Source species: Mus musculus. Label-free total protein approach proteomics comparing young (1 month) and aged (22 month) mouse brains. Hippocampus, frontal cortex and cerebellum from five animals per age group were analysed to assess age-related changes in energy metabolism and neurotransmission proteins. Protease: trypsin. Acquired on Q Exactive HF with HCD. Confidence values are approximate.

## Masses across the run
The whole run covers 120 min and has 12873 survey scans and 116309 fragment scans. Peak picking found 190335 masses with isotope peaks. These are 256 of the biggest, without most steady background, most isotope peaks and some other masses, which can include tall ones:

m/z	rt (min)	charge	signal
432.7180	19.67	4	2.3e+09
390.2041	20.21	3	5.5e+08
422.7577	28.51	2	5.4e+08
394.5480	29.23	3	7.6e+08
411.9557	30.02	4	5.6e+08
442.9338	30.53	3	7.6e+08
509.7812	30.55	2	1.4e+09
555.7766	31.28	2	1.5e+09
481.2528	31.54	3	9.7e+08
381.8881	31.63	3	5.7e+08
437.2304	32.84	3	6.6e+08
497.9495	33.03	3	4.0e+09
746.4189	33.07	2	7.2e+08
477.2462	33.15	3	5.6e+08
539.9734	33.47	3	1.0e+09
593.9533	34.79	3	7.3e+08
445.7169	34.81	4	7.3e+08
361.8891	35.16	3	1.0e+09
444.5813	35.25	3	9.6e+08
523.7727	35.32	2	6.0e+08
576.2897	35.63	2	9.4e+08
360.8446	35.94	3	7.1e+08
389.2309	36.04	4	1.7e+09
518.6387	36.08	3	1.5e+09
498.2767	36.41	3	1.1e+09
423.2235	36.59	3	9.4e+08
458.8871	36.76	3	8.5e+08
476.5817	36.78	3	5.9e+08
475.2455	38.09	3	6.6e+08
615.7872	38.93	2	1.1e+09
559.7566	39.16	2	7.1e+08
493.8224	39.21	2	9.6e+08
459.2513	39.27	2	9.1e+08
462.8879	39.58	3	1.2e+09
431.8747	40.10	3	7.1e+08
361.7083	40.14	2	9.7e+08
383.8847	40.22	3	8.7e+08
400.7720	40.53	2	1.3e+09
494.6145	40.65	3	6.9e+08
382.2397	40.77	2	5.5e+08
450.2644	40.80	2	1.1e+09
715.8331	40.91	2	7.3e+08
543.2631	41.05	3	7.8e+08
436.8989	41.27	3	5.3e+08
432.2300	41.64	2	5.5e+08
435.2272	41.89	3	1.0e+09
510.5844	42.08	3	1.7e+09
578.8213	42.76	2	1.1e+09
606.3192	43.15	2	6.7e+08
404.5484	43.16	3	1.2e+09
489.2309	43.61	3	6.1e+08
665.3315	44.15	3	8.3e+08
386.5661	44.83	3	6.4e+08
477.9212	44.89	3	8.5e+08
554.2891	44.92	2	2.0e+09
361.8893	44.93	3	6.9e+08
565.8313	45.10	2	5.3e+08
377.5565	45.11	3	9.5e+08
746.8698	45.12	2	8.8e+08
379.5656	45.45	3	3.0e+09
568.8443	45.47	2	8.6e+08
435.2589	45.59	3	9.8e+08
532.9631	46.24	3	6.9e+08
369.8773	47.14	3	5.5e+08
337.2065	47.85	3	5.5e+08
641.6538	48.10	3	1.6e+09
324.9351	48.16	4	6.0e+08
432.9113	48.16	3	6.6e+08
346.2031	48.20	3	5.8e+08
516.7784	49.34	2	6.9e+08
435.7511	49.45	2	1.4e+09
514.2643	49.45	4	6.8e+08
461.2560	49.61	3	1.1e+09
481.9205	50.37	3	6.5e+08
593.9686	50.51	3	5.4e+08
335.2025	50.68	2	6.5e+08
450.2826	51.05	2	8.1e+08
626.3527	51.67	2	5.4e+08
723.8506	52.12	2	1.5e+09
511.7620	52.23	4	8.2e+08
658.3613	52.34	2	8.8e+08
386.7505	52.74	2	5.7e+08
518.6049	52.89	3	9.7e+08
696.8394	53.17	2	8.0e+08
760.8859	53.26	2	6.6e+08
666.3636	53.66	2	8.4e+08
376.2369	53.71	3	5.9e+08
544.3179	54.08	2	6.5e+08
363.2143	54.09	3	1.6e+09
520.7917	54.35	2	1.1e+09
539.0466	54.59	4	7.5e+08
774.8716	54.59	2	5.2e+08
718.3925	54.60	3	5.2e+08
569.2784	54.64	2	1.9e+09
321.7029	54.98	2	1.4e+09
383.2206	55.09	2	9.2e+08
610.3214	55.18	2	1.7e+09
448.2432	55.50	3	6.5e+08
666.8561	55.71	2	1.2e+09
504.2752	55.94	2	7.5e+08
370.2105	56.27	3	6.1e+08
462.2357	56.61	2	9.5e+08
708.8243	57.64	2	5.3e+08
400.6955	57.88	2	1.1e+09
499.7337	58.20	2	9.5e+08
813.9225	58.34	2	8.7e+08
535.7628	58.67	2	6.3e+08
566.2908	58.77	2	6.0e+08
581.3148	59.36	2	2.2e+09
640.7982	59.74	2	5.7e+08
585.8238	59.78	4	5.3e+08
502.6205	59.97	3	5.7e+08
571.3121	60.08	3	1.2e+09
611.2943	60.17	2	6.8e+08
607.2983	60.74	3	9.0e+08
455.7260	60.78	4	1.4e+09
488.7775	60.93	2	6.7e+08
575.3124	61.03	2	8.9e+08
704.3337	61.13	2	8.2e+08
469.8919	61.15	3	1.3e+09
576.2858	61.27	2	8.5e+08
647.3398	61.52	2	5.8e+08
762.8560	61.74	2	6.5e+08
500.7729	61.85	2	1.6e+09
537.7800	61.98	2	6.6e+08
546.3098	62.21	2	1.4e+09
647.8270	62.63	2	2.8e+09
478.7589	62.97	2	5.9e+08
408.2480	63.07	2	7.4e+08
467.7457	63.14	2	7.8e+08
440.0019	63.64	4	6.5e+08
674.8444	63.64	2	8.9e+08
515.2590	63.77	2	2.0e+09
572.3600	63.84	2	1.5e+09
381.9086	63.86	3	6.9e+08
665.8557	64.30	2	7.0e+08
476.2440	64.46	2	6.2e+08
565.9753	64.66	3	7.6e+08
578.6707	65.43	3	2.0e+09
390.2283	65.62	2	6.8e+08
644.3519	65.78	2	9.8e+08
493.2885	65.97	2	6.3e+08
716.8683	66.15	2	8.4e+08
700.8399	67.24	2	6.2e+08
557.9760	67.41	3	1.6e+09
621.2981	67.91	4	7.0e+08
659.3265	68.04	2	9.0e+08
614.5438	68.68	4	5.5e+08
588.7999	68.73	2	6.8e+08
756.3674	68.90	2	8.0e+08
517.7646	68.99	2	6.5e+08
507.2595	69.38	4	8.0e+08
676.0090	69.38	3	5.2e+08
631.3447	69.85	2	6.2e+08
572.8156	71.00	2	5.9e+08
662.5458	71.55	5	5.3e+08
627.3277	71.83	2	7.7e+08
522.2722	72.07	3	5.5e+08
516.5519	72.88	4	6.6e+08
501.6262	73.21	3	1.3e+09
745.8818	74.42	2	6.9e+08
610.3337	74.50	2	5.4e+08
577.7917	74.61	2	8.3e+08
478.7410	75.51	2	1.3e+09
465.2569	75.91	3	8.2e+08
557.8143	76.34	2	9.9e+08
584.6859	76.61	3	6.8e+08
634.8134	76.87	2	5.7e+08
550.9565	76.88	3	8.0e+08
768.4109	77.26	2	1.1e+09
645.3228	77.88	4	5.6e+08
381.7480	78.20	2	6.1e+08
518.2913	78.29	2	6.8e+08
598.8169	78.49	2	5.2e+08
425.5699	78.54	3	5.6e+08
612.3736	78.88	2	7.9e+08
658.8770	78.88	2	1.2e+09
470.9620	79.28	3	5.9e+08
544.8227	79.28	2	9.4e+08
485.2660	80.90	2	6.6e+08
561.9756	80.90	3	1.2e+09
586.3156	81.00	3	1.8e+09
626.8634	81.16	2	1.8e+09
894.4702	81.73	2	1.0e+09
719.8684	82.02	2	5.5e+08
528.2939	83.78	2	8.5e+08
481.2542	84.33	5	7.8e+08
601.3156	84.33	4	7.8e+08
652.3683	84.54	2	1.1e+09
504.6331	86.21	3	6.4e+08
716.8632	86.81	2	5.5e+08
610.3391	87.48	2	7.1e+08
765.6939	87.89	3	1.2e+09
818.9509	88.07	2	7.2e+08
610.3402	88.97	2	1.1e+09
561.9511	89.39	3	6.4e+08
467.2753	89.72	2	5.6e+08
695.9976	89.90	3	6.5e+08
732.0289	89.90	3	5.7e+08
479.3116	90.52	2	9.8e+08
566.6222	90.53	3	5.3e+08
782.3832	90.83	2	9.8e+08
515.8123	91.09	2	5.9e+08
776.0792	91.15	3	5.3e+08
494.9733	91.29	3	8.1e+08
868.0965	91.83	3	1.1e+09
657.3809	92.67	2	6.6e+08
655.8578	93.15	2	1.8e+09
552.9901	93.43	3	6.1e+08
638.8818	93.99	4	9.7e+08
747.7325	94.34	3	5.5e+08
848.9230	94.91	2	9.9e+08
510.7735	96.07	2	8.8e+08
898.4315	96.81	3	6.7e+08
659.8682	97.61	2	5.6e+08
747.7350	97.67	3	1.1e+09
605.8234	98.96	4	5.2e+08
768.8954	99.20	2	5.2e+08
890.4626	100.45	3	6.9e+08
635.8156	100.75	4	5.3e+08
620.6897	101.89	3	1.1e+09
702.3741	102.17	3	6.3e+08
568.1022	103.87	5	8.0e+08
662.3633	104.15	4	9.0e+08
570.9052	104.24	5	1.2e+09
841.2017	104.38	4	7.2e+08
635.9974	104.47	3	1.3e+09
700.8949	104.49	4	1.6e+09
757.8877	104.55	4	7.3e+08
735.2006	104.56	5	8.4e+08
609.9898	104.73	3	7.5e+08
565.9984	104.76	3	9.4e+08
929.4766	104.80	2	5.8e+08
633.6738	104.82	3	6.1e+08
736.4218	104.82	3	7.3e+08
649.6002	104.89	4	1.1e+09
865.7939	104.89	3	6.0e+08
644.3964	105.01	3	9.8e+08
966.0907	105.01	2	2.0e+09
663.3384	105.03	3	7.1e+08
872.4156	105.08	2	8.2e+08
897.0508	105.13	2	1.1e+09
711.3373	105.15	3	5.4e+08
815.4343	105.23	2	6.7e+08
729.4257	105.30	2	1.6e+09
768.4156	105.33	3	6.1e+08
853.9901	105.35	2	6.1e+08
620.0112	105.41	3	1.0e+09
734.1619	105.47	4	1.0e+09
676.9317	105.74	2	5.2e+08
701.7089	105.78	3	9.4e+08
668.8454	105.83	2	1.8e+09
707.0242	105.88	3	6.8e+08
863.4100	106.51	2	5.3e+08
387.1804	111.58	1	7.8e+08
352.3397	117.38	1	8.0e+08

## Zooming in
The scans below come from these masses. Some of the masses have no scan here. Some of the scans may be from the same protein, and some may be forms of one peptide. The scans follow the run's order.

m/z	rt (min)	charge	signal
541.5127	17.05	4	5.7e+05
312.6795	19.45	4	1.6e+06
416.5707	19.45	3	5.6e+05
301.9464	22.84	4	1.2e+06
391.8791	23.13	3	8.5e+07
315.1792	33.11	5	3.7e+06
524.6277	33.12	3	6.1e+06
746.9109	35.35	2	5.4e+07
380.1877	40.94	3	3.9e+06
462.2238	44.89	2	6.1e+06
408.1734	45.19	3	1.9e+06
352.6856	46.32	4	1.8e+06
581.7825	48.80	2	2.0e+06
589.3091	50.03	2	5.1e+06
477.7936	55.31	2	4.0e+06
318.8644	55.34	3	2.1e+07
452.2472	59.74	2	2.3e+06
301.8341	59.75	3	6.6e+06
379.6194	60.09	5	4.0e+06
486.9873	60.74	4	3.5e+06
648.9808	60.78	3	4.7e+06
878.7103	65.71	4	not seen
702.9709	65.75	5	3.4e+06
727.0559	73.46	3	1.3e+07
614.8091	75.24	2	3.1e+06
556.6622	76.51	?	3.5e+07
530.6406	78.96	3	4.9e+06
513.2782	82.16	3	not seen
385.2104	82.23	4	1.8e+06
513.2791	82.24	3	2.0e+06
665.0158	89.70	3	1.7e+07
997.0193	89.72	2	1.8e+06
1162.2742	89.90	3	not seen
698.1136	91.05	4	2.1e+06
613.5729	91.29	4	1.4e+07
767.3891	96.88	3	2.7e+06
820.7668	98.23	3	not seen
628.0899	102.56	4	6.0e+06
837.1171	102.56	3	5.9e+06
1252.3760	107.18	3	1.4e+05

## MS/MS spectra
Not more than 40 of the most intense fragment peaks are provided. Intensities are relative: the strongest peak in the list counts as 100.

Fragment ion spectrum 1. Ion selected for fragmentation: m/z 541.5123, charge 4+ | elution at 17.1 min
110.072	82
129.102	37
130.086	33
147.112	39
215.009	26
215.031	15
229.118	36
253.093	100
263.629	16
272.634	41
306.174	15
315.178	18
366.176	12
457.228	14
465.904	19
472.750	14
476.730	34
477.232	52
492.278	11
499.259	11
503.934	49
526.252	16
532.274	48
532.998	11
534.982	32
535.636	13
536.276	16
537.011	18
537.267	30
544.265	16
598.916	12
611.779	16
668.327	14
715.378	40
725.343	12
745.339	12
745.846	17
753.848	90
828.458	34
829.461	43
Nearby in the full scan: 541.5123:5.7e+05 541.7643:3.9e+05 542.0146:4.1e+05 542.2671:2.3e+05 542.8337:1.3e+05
Peptide call: RYHSLGNISRGGSGGNSSNDK
Confidence: very likely, 90%
Assigned peaks:
* 147.11 = y1
* 611.78 = y13 2+
* 668.33 = y14 2+
* 725.34 = y15 2+
* 753.85 = y16 2+
* 457.23 = b3
* 229.12 = b3 2+
* 544.27 = b4
* 272.63 = b4 2+
* 129.10 = y1-H2O
* 130.09 = y1-NH3
* 745.34 = y16-NH3 2+
* 526.25 = b4-H2O
* 263.63 = b4-H2O 2+
* 537.01 = precursor-H2O 4+
* 110.07 = imm H
* 745.85 = y16-NH3 2+ iso1

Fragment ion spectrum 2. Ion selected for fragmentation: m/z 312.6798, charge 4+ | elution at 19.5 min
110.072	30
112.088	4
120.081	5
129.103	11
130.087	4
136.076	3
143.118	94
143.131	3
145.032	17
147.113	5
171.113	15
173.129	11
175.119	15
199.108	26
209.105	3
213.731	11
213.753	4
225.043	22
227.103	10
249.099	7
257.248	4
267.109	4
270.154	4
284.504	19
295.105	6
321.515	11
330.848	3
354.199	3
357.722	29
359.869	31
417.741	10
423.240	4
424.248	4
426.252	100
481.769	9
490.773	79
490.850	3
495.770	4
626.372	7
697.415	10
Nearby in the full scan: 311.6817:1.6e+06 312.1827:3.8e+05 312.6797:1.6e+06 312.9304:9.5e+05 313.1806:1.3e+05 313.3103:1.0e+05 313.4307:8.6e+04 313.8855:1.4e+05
Peptide call: AVPEHAARLQR
Confidence: near certain, 99%
Assigned peaks:
* 175.12 = y1
* 357.72 = y6 2+
* 426.25 = y7 2+
* 284.50 = y7 3+
* 490.77 = y8 2+
* 359.87 = y9 3+
* 270.15 = y9 4+
* 171.11 = b2
* 626.37 = y5-NH3
* 697.42 = y6-NH3
* 417.74 = y7-NH3 2+
* 481.77 = y8-H2O 2+
* 143.12 = a2
* 199.11 = internal PE-CO
* 209.11 = internal HA
* 227.10 = internal PE
* 249.10 = internal EH-H2O
* 267.11 = internal EH
* 110.07 = imm H
* 112.09 = imm R-NH3

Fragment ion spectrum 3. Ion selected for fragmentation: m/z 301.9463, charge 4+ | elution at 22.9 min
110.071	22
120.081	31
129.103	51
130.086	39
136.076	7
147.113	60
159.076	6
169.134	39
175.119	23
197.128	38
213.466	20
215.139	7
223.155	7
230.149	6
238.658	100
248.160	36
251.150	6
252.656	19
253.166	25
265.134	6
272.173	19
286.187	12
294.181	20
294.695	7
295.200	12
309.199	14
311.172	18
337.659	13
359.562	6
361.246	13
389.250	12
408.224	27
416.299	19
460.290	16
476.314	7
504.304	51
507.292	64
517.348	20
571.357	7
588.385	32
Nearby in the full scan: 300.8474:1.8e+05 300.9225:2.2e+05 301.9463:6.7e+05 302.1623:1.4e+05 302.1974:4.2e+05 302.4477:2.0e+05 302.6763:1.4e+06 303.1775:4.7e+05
Peptide call: IRPHIATLRK
Confidence: near certain, 99%
Assigned peaks:
* 147.11 = y1
* 416.30 = y3
* 517.35 = y4
* 588.39 = y5
* 294.70 = y5 2+
* 504.30 = b4
* 252.66 = b4 2+
* 309.20 = b5 2+
* 230.15 = b6 3+
* 129.10 = y1-H2O
* 130.09 = y1-NH3
* 286.19 = y2-NH3
* 571.36 = y5-NH3
* 253.17 = b2-NH3
* 175.12 = b3-H2O 2+
* 476.31 = a4
* 110.07 = imm H

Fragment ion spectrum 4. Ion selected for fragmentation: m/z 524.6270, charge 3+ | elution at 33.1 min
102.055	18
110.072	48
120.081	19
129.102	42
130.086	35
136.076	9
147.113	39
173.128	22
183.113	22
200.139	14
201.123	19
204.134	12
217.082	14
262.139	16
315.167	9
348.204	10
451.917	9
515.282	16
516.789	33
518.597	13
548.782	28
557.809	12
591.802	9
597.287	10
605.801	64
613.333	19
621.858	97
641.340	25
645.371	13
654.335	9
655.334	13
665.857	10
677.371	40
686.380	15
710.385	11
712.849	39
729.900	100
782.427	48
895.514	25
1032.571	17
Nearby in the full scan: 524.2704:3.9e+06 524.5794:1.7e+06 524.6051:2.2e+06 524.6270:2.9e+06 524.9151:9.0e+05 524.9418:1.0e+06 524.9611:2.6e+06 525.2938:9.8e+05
Peptide call: ISEPLHIHQVRDK
Confidence: near certain, 99%
Assigned peaks:
* 147.11 = y1
* 262.14 = y2
* 645.37 = y5
* 782.43 = y6
* 895.51 = y7
* 1032.57 = y8
* 516.79 = y8 2+
* 621.86 = y10 2+
* 686.38 = y11 2+
* 729.90 = y12 2+
* 201.12 = b2
* 129.10 = y1-H2O
* 130.09 = y1-NH3
* 183.11 = b2-H2O
* 173.13 = a2
* 217.08 = internal SE
* 348.20 = internal PLH
* 102.06 = imm E
* 110.07 = imm H

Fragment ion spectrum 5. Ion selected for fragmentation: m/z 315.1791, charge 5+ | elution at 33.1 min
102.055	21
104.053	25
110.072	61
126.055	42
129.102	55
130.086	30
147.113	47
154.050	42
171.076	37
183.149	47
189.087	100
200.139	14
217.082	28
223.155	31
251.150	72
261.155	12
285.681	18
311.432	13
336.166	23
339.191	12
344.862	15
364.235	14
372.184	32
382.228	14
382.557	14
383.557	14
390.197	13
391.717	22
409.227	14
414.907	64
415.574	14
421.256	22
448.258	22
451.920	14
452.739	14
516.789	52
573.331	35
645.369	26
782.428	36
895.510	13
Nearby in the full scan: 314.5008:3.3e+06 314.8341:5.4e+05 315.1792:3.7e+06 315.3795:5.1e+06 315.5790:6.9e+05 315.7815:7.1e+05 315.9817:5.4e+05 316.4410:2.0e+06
Same neutral mass as scan 4, in a different charge state and at about the same time. The peaks in common include that scan's y1, y5, y6, y7 and y8 2+.
Peptide call: ISEPLHIHQVRDK
Confidence: near certain, 99%
Assigned peaks:
* 147.11 = y1
* 645.37 = y5
* 782.43 = y6
* 391.72 = y6 2+
* 895.51 = y7
* 448.26 = y7 2+
* 516.79 = y8 2+
* 344.86 = y8 3+
* 573.33 = y9 2+
* 382.56 = y9 3+
* 414.91 = y10 3+
* 129.10 = y1-H2O
* 130.09 = y1-NH3
* 364.24 = internal LHI
* 102.06 = imm E
* 110.07 = imm H

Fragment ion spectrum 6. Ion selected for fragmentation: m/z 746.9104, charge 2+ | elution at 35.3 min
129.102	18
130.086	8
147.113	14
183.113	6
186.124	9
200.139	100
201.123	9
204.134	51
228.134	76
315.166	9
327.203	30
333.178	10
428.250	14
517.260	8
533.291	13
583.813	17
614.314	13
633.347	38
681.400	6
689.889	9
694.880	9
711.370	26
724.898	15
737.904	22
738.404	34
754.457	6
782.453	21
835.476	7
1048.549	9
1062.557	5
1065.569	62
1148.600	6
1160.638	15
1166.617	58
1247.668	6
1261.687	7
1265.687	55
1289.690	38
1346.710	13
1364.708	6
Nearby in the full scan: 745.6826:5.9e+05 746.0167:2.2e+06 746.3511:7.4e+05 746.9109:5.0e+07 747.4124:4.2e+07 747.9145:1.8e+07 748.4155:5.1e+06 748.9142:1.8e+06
Peptide call: none found

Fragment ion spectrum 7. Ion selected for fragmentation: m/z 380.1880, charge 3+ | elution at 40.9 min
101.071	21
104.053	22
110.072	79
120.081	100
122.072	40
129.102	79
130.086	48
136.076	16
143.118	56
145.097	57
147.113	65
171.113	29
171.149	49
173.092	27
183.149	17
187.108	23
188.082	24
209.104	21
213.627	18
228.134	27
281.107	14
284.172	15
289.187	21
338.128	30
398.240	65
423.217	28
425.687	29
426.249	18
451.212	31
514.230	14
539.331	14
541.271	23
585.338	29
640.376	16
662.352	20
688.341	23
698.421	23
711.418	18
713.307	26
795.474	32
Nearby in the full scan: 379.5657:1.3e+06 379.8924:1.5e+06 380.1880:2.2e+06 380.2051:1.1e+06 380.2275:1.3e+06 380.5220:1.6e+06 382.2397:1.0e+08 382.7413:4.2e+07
Peptide call: unidentified

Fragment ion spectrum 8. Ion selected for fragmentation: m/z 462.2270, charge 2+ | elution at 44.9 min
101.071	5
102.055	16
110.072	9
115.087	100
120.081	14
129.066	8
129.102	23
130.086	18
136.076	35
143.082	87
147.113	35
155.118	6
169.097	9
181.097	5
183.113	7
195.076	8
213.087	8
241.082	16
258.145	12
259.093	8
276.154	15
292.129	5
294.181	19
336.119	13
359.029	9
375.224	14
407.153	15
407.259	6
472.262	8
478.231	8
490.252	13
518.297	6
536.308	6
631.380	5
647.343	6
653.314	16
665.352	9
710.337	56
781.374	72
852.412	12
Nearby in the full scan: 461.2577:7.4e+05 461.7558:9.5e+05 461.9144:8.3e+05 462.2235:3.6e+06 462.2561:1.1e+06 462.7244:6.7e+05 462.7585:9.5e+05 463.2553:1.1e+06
Peptide call: EEEELFK
Confidence: very likely, 90%
Assigned peaks:
* 147.11 = y1
* 294.18 = y2
* 536.31 = y4
* 665.35 = y5
* 259.09 = b2
* 129.10 = y1-H2O
* 130.09 = y1-NH3
* 518.30 = y4-H2O
* 647.34 = y5-H2O
* 241.08 = b2-H2O
* 102.06 = a1
* 120.08 = imm F

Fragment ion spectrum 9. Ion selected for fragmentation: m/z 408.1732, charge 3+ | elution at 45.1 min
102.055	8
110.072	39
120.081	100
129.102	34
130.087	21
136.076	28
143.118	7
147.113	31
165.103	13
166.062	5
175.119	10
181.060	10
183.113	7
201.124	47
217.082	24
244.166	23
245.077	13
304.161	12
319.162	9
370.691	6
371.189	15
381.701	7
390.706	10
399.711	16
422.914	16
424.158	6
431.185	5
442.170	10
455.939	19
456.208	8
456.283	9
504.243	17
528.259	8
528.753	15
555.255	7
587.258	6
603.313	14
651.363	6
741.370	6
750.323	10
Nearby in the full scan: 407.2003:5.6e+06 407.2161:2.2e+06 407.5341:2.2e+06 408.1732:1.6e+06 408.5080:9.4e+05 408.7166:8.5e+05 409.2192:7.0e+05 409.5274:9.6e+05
Peptide call: DLDEYMHGDK
Confidence: very likely, 90%
Assigned peaks:
* 147.11 = y1
* 319.16 = y3
* 587.26 = y5
* 750.32 = y6
* 129.10 = y1-H2O
* 130.09 = y1-NH3
* 431.19 = y7-H2O 2+
* 201.12 = a2
* 102.06 = imm E
* 110.07 = imm H
* 136.08 = imm Y

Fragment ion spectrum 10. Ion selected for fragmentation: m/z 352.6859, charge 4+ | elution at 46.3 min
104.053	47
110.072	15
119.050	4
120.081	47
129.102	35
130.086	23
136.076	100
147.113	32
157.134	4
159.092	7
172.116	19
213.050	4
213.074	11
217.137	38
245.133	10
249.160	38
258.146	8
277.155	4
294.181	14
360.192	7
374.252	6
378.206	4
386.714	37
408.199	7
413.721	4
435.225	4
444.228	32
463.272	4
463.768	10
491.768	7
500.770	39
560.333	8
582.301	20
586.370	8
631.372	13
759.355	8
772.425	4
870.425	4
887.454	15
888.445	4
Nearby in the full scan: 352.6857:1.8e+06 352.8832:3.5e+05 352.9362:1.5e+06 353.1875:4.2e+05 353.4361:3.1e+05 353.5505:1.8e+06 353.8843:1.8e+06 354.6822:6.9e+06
Peptide call: MLYLDGQRHFK
Confidence: near certain, 99%
Assigned peaks:
* 147.11 = y1
* 294.18 = y2
* 772.43 = y6
* 386.71 = y6 2+
* 258.15 = y6 3+
* 887.45 = y7
* 444.23 = y7 2+
* 500.77 = y8 2+
* 582.30 = y9 2+
* 245.13 = b2
* 408.20 = b3
* 129.10 = y1-H2O
* 130.09 = y1-NH3
* 277.16 = y2-NH3
* 378.21 = y6-NH3 2+
* 870.43 = y7-NH3
* 435.23 = y7-H2O 2+
* 491.77 = y8-H2O 2+
* 217.14 = a2
* 104.05 = imm M
* 110.07 = imm H
* 120.08 = imm F
* 136.08 = imm Y

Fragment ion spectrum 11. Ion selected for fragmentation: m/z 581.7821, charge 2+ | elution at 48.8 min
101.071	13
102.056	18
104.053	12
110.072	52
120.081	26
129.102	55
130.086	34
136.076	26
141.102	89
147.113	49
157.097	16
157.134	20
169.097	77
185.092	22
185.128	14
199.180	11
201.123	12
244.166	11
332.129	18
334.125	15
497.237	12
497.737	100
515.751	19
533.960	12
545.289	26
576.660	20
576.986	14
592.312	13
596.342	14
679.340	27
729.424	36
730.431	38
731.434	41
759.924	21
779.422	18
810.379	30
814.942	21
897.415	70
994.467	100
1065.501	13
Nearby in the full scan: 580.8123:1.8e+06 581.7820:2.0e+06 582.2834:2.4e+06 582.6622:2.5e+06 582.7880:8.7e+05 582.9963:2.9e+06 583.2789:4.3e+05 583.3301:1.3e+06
Peptide call: PAPSMSTASWK
Confidence: near certain, 99%
Assigned peaks:
* 147.11 = y1
* 592.31 = y5
* 679.34 = y6
* 810.38 = y7
* 897.42 = y8
* 994.47 = y9
* 497.74 = y9 2+
* 1065.50 = y10
* 169.10 = b2
* 129.10 = y1-H2O
* 130.09 = y1-NH3
* 141.10 = a2
* 157.10 = internal PS-CO
* 185.09 = internal PS
* 104.05 = imm M

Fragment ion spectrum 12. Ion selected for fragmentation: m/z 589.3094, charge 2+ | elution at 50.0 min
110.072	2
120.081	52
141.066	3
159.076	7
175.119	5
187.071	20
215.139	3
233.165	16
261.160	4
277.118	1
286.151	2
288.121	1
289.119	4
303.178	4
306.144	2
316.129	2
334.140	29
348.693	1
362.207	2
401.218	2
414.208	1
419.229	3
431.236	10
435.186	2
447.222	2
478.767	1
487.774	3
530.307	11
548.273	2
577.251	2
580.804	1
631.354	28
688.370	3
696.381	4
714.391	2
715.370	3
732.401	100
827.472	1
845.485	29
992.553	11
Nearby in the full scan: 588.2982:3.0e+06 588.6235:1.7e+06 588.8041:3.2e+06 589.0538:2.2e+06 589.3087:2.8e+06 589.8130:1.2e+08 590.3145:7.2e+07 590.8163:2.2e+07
Peptide call: no reliable match

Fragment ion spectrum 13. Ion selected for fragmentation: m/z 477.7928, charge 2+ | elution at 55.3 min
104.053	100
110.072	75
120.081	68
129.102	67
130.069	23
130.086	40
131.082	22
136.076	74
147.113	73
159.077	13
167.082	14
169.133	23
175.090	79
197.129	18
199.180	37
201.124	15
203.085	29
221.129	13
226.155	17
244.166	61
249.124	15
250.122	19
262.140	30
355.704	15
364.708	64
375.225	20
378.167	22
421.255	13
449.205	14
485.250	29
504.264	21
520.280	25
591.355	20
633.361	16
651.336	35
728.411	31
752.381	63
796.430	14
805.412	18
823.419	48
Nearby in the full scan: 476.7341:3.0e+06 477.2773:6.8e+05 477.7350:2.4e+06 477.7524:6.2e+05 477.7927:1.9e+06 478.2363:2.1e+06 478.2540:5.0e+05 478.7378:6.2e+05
Peptide call: LLHSFLPK
Confidence: near certain, 99%
Assigned peaks:
* 147.11 = y1
* 244.17 = y2
* 591.36 = y5
* 728.41 = y6
* 364.71 = y6 2+
* 421.26 = y7 2+
* 129.10 = y1-H2O
* 130.09 = y1-NH3
* 226.16 = y2-H2O
* 355.70 = y6-H2O 2+
* 199.18 = a2
* 485.25 = internal LHSF
* 110.07 = imm H
* 120.08 = imm F
Probable co-eluting peptide: MATFEIDK, 2+, precursor 477.73. Ions: b2 203.09, y2 262.14, y3 375.23, y4 504.26, y5 651.34, y6 752.38, y7 823.42

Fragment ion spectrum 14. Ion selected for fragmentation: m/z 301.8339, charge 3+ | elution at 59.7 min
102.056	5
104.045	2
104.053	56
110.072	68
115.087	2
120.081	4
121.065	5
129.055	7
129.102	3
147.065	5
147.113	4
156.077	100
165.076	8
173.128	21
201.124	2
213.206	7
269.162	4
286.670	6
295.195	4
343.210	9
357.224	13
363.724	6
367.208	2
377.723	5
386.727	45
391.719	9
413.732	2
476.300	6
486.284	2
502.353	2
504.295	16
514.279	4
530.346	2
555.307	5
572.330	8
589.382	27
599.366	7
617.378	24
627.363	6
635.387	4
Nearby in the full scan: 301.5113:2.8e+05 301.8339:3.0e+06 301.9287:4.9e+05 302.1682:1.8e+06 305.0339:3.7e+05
Peptide call: MSIRFLH
Confidence: near certain, 99%
Assigned peaks:
* 156.08 = y1
* 269.16 = y2
* 572.33 = y4
* 286.67 = y4 2+
* 343.21 = y5 2+
* 386.73 = y6 2+
* 555.31 = y4-NH3
* 377.72 = y6-H2O 2+
* 173.13 = internal SI-CO
* 201.12 = internal SI
* 357.22 = internal SIR
* 504.30 = internal SIRF
* 530.35 = internal IRFL
* 104.05 = imm M
* 110.07 = imm H
* 120.08 = imm F

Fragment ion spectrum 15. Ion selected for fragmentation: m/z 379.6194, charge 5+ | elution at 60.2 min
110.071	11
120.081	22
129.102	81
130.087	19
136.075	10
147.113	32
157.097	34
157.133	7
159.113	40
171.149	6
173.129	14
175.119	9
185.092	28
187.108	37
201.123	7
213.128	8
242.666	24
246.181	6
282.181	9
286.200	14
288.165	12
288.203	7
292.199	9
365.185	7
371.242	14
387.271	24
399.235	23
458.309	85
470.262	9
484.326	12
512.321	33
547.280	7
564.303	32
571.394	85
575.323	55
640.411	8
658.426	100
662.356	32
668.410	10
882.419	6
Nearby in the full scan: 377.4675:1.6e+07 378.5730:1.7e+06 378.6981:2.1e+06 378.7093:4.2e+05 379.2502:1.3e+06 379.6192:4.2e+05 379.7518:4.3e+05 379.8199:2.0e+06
Peptide call: LREIVGVSTVWRDHVK
Confidence: very likely, 90%
Assigned peaks:
* 147.11 = y1
* 246.18 = y2
* 470.26 = y7 2+
* 564.30 = y9 2+
* 399.24 = b3
* 512.32 = b4
* 668.41 = b6
* 129.10 = y1-H2O
* 130.09 = y1-NH3
* 371.24 = a3
* 484.33 = a4
* 640.41 = a6
* 110.07 = imm H

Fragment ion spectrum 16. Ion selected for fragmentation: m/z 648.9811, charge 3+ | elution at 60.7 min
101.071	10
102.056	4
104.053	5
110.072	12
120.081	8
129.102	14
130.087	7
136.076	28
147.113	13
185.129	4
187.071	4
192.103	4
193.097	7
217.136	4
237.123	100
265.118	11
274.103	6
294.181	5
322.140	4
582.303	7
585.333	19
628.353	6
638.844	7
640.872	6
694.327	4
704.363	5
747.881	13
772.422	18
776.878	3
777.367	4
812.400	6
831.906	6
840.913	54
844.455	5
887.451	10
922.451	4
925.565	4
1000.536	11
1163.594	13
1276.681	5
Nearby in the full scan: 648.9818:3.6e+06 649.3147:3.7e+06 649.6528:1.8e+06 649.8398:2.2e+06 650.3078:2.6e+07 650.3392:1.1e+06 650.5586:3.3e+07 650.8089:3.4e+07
Compared with scan 10, the neutral mass is about 537.21 Da heavier. Shared peaks include that scan's y1, y2, y6, y7 and y9 2+.
Peptide call: TYGESMLYLDGQRHFK
Confidence: near certain, 99%
Assigned peaks:
* 147.11 = y1
* 294.18 = y2
* 772.42 = y6
* 887.45 = y7
* 1000.54 = y8
* 1163.59 = y9
* 582.30 = y9 2+
* 1276.68 = y10
* 638.84 = y10 2+
* 704.36 = y11 2+
* 747.88 = y12 2+
* 812.40 = y13 2+
* 840.91 = y14 2+
* 922.45 = y15 2+
* 265.12 = b2
* 322.14 = b3
* 129.10 = y1-H2O
* 130.09 = y1-NH3
* 831.91 = y14-H2O 2+
* 237.12 = a2
* 187.07 = internal GE
* 274.10 = internal GES
* 101.07 = imm Q
* 102.06 = imm E
* 104.05 = imm M
* 110.07 = imm H
* 120.08 = imm F
* 136.08 = imm Y

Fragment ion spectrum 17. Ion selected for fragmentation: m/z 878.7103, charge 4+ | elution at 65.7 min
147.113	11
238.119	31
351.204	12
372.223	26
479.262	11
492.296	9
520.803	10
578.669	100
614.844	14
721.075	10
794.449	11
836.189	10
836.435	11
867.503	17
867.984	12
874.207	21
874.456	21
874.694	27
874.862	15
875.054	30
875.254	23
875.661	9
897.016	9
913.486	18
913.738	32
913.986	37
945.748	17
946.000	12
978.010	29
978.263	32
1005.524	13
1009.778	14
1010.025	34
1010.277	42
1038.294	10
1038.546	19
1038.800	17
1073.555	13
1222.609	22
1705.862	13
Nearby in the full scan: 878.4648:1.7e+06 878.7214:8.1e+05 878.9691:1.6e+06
Peptide call: unassigned

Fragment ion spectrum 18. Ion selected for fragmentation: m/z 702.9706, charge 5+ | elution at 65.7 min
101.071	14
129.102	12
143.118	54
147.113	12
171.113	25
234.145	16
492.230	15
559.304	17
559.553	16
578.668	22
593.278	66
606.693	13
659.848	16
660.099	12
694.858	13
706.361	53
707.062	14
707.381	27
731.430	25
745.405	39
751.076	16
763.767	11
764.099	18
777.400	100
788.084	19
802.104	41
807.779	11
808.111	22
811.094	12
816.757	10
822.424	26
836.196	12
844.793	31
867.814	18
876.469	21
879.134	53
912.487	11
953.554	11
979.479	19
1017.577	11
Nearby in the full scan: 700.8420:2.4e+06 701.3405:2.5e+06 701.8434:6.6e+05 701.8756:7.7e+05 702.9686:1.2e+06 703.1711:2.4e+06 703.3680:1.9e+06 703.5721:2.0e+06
Peptide call: AVPEHAARLQRLAQIHIQQQDQCVAITEESK
Confidence: very likely, 90%
Assigned peaks:
* 147.11 = y1
* 234.15 = y2
* 492.23 = y4
* 593.28 = y5
* 706.36 = y6
* 777.40 = y7
* 876.47 = y8
* 979.48 = y9
* 171.11 = b2
* 763.77 = b20 3+
* 802.10 = b21 3+
* 844.79 = b22 3+
* 879.13 = b23 3+
* 129.10 = y1-H2O
* 143.12 = a2
* 101.07 = imm Q
* 764.10 = b20 3+ iso1

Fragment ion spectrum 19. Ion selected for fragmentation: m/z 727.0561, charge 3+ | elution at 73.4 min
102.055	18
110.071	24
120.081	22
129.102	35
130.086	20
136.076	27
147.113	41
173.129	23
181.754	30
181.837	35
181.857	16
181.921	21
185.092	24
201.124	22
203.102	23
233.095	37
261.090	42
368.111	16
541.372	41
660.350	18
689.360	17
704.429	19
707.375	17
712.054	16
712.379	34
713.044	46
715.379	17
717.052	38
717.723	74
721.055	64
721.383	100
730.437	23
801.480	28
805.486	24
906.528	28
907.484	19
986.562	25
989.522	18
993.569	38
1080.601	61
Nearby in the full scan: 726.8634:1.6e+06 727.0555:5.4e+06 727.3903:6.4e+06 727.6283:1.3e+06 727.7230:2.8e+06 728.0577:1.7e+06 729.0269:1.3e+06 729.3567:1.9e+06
Peptide call: no confident match
Some peaks fit a peptide that may have been co-isolated: EMLSSTTYPVVVK, 2+, precursor 727.39. Ions: y1 147.11, b2 261.09, y5 541.37, y6 704.43, y7 805.49, y8 906.53, y10 1080.60

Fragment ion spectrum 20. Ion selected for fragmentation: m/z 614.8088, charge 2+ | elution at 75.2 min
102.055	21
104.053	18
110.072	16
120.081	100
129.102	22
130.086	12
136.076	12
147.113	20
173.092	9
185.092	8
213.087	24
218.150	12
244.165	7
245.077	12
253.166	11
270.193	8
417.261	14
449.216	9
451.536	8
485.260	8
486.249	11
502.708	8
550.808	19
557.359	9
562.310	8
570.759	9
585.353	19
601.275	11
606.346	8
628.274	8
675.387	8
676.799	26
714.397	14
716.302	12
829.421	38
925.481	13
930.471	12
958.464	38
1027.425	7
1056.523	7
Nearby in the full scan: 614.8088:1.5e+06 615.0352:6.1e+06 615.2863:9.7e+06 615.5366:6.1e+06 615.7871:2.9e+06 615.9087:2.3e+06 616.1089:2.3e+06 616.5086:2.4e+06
Peptide call: ATMSYLLGGGMK
Confidence: near certain, 99%
Assigned peaks:
* 147.11 = y1
* 449.22 = y5
* 675.39 = y7
* 925.48 = y9
* 1056.52 = y10
* 173.09 = b2
* 129.10 = y1-H2O
* 130.09 = y1-NH3
* 104.05 = imm M
* 136.08 = imm Y

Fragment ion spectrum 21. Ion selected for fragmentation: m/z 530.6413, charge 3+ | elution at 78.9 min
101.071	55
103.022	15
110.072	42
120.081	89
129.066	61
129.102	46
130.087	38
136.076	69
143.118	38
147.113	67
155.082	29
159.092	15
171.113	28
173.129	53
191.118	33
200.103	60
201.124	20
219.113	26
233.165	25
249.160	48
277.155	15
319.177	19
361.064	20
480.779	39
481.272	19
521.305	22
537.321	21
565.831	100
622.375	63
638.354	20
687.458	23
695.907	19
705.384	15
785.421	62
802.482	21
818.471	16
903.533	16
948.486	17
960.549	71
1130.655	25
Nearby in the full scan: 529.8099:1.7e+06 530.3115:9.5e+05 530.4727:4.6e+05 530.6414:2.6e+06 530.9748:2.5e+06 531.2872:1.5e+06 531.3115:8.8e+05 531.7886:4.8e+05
Peptide call: GAAFLGLGTDSVRVVK
Confidence: near certain, 99%
Assigned peaks:
* 147.11 = y1
* 173.13 = y3 2+
* 687.46 = y6
* 802.48 = y7
* 903.53 = y8
* 960.55 = y9
* 480.78 = y9 2+
* 537.32 = y10 2+
* 1130.66 = y11
* 565.83 = y11 2+
* 622.38 = y12 2+
* 695.91 = y13 2+
* 129.07 = b2
* 200.10 = b3
* 129.10 = y1-H2O
* 130.09 = y1-NH3
* 101.07 = a2
* 143.12 = internal LG-CO
* 171.11 = internal LG
* 191.12 = internal AF-CO
* 219.11 = internal AF
* 120.08 = imm F

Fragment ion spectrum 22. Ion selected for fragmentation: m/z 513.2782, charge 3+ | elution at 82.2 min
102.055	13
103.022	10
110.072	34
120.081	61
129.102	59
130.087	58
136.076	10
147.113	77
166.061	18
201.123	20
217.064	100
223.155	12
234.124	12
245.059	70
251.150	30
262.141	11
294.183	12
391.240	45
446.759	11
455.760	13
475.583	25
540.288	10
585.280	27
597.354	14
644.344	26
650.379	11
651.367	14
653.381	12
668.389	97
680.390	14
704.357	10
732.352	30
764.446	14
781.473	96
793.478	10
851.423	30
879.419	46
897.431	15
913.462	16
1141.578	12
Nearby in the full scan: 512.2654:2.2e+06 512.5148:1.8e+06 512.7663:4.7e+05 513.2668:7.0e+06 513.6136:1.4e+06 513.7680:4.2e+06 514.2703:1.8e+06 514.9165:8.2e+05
Peptide call: LHFAFRLYDLDK
Confidence: very likely, 90%
Assigned peaks:
* 147.11 = y1
* 262.14 = y2
* 644.34 = y10 2+
* 475.58 = y11 3+
* 251.15 = b2
* 129.10 = y1-H2O
* 130.09 = y1-NH3
* 704.36 = y11-NH3 2+
* 223.16 = a2
* 110.07 = imm H
* 120.08 = imm F
* 136.08 = imm Y

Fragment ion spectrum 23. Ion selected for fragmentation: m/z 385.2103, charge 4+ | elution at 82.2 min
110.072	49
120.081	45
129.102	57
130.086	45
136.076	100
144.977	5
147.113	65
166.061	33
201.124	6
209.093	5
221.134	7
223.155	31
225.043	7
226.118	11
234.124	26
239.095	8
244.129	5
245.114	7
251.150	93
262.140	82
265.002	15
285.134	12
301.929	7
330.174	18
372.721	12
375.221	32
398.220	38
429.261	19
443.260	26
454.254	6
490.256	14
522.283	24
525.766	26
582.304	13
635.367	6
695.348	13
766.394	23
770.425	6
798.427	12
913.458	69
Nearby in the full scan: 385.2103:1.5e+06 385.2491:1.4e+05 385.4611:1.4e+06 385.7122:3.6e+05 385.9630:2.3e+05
Same neutral mass as scan 22, in a different charge state and at about the same time. The peaks in common include scan 22's b2, y1 and y2.
Peptide call: LHFAFRLYDLDK
Confidence: near certain, 99%
Assigned peaks:
* 147.11 = y1
* 262.14 = y2
* 375.22 = y3
* 490.26 = y4
* 766.39 = y6
* 251.15 = b2
* 398.22 = b3
* 443.26 = b7 2+
* 582.30 = b9 2+
* 129.10 = y1-H2O
* 130.09 = y1-NH3
* 244.13 = y2-H2O
* 245.11 = y2-NH3
* 223.16 = a2
* 285.13 = internal HF
* 522.28 = internal FAFR
* 110.07 = imm H
* 120.08 = imm F
* 136.08 = imm Y

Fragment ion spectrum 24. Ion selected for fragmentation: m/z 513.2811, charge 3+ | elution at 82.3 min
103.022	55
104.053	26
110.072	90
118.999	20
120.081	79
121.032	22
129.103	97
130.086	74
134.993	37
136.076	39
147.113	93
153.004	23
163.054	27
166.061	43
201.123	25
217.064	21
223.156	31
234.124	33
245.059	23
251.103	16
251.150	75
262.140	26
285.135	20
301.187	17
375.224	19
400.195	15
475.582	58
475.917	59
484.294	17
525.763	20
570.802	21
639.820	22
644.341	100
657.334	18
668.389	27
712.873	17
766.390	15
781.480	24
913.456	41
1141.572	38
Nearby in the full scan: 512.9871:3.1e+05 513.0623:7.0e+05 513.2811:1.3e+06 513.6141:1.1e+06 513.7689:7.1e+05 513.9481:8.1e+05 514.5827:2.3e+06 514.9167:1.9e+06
The same precursor as scan 22 and at about the same time. Recurring here: scan 22's b2, y1, y2, y10 2+ and y11 3+.
Peptide call: LHFAFRLYDLDK
Confidence: very likely, 90%
Assigned peaks:
* 147.11 = y1
* 262.14 = y2
* 375.22 = y3
* 570.80 = y9 2+
* 644.34 = y10 2+
* 712.87 = y11 2+
* 475.58 = y11 3+
* 251.15 = b2
* 129.10 = y1-H2O
* 130.09 = y1-NH3
* 223.16 = a2
* 285.14 = internal HF
* 110.07 = imm H
* 120.08 = imm F
* 136.08 = imm Y
* 475.92 = y11 3+ iso1

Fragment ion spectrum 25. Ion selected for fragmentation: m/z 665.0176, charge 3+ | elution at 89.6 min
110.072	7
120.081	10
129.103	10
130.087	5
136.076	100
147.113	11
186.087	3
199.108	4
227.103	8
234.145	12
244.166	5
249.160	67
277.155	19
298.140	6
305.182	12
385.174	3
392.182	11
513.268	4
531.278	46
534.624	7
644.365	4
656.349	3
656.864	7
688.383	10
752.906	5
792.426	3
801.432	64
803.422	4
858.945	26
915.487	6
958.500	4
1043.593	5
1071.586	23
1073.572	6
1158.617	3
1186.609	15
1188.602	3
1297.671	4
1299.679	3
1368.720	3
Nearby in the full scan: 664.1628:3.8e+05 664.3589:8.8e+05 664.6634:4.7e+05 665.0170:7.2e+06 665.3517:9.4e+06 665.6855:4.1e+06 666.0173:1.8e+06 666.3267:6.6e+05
Peptide call: YLDPEYIDRIAIPEASK
Confidence: near certain, 99%
Assigned peaks:
* 147.11 = y1
* 234.15 = y2
* 305.18 = y3
* 531.28 = y5
* 644.37 = y6
* 688.38 = y12 2+
* 752.91 = y13 2+
* 801.43 = y14 2+
* 534.62 = y14 3+
* 858.95 = y15 2+
* 915.49 = y16 2+
* 277.16 = b2
* 392.18 = b3
* 129.10 = y1-H2O
* 130.09 = y1-NH3
* 513.27 = y5-H2O
* 792.43 = y14-H2O 2+
* 249.16 = a2
* 199.11 = internal PE-CO
* 227.10 = internal PE
* 298.14 = internal PEA
* 385.17 = internal PEAS
* 136.08 = imm Y

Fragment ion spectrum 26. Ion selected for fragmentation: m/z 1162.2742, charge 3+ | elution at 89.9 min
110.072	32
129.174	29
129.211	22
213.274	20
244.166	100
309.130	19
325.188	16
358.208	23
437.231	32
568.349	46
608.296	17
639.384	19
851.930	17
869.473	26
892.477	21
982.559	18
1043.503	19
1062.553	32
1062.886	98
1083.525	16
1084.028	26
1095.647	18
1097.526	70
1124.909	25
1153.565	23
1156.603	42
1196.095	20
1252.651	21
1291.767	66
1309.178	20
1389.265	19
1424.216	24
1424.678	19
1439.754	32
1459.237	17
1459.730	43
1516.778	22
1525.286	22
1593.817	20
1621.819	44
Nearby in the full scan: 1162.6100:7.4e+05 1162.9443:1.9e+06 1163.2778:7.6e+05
Peptide call: unidentified

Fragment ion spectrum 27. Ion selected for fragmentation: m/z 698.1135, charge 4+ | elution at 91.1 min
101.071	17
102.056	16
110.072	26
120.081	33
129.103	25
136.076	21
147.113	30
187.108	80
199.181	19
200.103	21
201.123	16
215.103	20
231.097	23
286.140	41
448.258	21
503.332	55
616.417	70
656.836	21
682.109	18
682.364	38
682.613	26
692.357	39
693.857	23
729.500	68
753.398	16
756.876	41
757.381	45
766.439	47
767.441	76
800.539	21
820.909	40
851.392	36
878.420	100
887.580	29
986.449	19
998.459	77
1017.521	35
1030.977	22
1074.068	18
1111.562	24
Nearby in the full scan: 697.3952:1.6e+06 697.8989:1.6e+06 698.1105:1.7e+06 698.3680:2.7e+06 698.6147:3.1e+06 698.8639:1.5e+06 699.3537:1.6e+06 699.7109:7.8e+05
Peptide call: unknown

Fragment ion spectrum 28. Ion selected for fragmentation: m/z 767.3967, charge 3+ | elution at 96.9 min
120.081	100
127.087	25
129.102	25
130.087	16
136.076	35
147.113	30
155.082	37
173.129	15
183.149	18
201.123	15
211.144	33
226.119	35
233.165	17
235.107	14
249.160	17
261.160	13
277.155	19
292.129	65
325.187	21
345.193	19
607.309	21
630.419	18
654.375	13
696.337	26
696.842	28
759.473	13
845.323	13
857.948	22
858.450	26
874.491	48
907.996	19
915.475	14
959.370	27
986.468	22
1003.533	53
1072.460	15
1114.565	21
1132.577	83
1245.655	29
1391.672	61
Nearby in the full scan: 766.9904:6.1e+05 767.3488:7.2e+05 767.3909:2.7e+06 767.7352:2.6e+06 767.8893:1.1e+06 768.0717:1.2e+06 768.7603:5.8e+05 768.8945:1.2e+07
Peptide call: GPAFVNPLIPENKEEEELFK
Confidence: very likely, 90%
Assigned peaks:
* 147.11 = y1
* 1391.67 = y11
* 696.34 = y11 2+
* 857.95 = y14 2+
* 155.08 = b2
* 226.12 = b3
* 129.10 = y1-H2O
* 130.09 = y1-NH3
* 277.16 = y2-NH3
* 127.09 = a2
* 325.19 = internal NPL
* 120.08 = imm F
* 696.84 = y11 2+ iso1
* 858.45 = y14 2+ iso1

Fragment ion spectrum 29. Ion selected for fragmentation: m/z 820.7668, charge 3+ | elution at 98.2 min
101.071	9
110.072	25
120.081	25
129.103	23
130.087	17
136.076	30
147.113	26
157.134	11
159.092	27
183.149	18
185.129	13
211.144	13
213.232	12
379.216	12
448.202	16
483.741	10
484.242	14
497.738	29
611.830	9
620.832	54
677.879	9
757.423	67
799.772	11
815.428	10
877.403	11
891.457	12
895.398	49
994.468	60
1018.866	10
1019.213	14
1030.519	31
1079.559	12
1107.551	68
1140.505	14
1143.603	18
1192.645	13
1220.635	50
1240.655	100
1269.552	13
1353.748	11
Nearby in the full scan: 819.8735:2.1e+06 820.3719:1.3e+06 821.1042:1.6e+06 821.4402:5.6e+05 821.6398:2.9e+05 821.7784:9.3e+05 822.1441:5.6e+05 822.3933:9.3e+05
Peptide call: MRDSYIEVLLPLGTDPELRDK
Confidence: very likely, 90%
Assigned peaks:
* 147.11 = y1
* 757.42 = y6
* 379.22 = y6 2+
* 1030.52 = y9
* 1143.60 = y10
* 1240.66 = y11
* 620.83 = y11 2+
* 1353.75 = y12
* 895.40 = b7
* 448.20 = b7 2+
* 994.47 = b8
* 497.74 = b8 2+
* 1107.55 = b9
* 1220.64 = b10
* 129.10 = y1-H2O
* 130.09 = y1-NH3
* 611.83 = y11-H2O 2+
* 1079.56 = a9
* 1192.65 = a10
* 183.15 = internal LP-CO
* 211.14 = internal LP
* 484.24 = internal PLGTD
* 136.08 = imm Y

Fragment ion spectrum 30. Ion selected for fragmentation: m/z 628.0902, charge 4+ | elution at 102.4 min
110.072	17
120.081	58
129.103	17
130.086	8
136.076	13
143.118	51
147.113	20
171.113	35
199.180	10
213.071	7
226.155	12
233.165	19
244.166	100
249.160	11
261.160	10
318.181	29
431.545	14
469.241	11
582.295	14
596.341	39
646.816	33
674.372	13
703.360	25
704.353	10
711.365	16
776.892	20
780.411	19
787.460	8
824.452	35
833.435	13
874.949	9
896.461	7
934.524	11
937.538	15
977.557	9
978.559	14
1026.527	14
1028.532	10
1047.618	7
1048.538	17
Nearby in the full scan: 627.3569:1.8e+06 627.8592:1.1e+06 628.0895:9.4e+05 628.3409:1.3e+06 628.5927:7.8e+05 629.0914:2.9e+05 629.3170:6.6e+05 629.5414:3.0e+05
Peptide call: VAPSSEERNIIHELFLTTLDPK
Confidence: very likely, 90%
Assigned peaks:
* 147.11 = y1
* 244.17 = y2
* 674.37 = y6
* 787.46 = y7
* 934.52 = y8
* 780.41 = y20 3+
* 171.11 = b2
* 129.10 = y1-H2O
* 130.09 = y1-NH3
* 226.16 = y2-H2O
* 143.12 = a2
* 233.17 = internal LF-CO
* 261.16 = internal LF
* 110.07 = imm H
* 120.08 = imm F

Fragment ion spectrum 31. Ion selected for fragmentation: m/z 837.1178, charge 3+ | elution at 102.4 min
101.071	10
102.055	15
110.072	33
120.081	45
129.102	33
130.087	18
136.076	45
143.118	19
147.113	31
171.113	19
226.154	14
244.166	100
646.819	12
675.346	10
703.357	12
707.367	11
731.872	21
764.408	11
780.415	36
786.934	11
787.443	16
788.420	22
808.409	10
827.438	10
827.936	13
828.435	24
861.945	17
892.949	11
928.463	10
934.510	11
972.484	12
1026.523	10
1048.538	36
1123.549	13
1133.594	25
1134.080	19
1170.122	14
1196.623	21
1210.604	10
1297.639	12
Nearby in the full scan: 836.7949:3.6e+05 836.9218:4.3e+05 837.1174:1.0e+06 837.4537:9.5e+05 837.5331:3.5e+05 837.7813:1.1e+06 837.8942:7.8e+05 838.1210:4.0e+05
The same neutral mass as scan 30, in a different charge state and at about the same time. The peaks in common include that scan's b2, y1, y2, y7, y8 and y20 3+.
Peptide call: VAPSSEERNIIHELFLTTLDPK
Confidence: very likely, 90%
Assigned peaks:
* 147.11 = y1
* 244.17 = y2
* 787.44 = y7
* 934.51 = y8
* 1170.12 = y20 2+
* 780.42 = y20 3+
* 171.11 = b2
* 1196.62 = b11
* 731.87 = b13 2+
* 788.42 = b14 2+
* 861.95 = b15 2+
* 1133.59 = b20 2+
* 129.10 = y1-H2O
* 130.09 = y1-NH3
* 226.15 = y2-H2O
* 143.12 = a2
* 102.06 = imm E
* 110.07 = imm H
* 120.08 = imm F

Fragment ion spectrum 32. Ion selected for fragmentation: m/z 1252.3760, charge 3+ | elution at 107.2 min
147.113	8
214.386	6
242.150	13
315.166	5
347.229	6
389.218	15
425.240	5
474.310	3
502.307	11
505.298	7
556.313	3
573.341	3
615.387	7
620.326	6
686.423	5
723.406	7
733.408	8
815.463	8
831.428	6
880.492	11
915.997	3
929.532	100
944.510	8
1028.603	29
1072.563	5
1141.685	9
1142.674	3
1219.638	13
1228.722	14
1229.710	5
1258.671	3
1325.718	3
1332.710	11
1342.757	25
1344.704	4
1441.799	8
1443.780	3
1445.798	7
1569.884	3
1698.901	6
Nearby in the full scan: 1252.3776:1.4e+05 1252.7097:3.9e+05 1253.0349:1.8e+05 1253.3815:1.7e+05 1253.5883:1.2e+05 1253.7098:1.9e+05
Peptide call: none found

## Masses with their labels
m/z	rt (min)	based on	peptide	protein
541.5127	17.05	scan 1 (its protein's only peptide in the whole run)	RYHSLGNISRGGSGGNSSNDK	Dmwd (rests on one peptide)
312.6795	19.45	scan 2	AVPEHAARLQR	Dctn3
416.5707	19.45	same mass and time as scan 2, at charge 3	AVPEHAARLQR	Dctn3
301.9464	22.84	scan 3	IRPHIATLRK	Pum1
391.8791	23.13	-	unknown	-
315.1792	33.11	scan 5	ISEPLHIHQVRDK	Acot9
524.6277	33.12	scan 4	ISEPLHIHQVRDK	Acot9
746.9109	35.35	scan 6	unknown	-
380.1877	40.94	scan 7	unknown	-
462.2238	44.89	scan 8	EEEELFK	Acot9
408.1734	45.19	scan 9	DLDEYMHGDK	Phax
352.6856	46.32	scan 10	MLYLDGQRHFK	Acot9 (or a close relative)
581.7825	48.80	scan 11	PAPSMSTASWK	Champ1
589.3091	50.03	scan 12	unknown	-
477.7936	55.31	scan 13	LLHSFLPK	Acot9 (or a close relative)
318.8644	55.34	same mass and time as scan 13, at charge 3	LLHSFLPK	Acot9 (or a close relative)
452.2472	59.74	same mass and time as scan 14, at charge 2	MSIRFLH	Chp1
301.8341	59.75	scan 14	MSIRFLH	Chp1
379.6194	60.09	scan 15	LREIVGVSTVWRDHVK	Acot9
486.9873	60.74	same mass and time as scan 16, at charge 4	TYGESMLYLDGQRHFK	Acot9 (or a close relative)
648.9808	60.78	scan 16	TYGESMLYLDGQRHFK	Acot9 (or a close relative)
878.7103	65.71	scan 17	unknown	-
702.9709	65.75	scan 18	AVPEHAARLQRLAQIHIQQQDQCVAITEESK	Dctn3
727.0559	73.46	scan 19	unknown	-
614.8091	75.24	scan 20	ATMSYLLGGGMK	Ttc19
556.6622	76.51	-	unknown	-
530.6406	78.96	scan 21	GAAFLGLGTDSVRVVK	Csad
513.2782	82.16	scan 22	LHFAFRLYDLDK	Chp1
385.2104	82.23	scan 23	LHFAFRLYDLDK	Chp1
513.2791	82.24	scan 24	LHFAFRLYDLDK	Chp1
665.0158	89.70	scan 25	YLDPEYIDRIAIPEASK	Dctn3
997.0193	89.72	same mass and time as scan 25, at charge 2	YLDPEYIDRIAIPEASK	Dctn3
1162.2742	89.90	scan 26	unknown	-
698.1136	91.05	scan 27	unknown	-
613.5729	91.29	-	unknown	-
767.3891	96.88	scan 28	GPAFVNPLIPENKEEEELFK	Acot9
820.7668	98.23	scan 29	MRDSYIEVLLPLGTDPELRDK	Acot9
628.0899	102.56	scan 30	VAPSSEERNIIHELFLTTLDPK	Acot9
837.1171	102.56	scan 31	VAPSSEERNIIHELFLTTLDPK	Acot9
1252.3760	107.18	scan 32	unknown	-

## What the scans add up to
- Scans 2, 18 and 25: 3 peptides of Dynactin subunit 3 (Dctn3, Q9Z0Y1). These scans cover residues 67-83 and 118-148 of its 186 residues.
- Scans 4, 5, 8, 10, 13, 15, 16, 28, 29, 30 and 31: 9 peptides of Acyl-coenzyme A thioesterase 9, mitochondrial (Acot9, Q9R0X4). These scans cover residues 30-58, 65-72, 82-102, 212-231, 251-272 and 408-423 of its 439 residues. 3 of the peptides could also come from a close relative.
- Scans 14, 22, 23 and 24: 2 peptides of Calcineurin B homologous protein 1 (Chp1, P61022). These scans cover residues 115-126 and 189-195 of its 195 residues.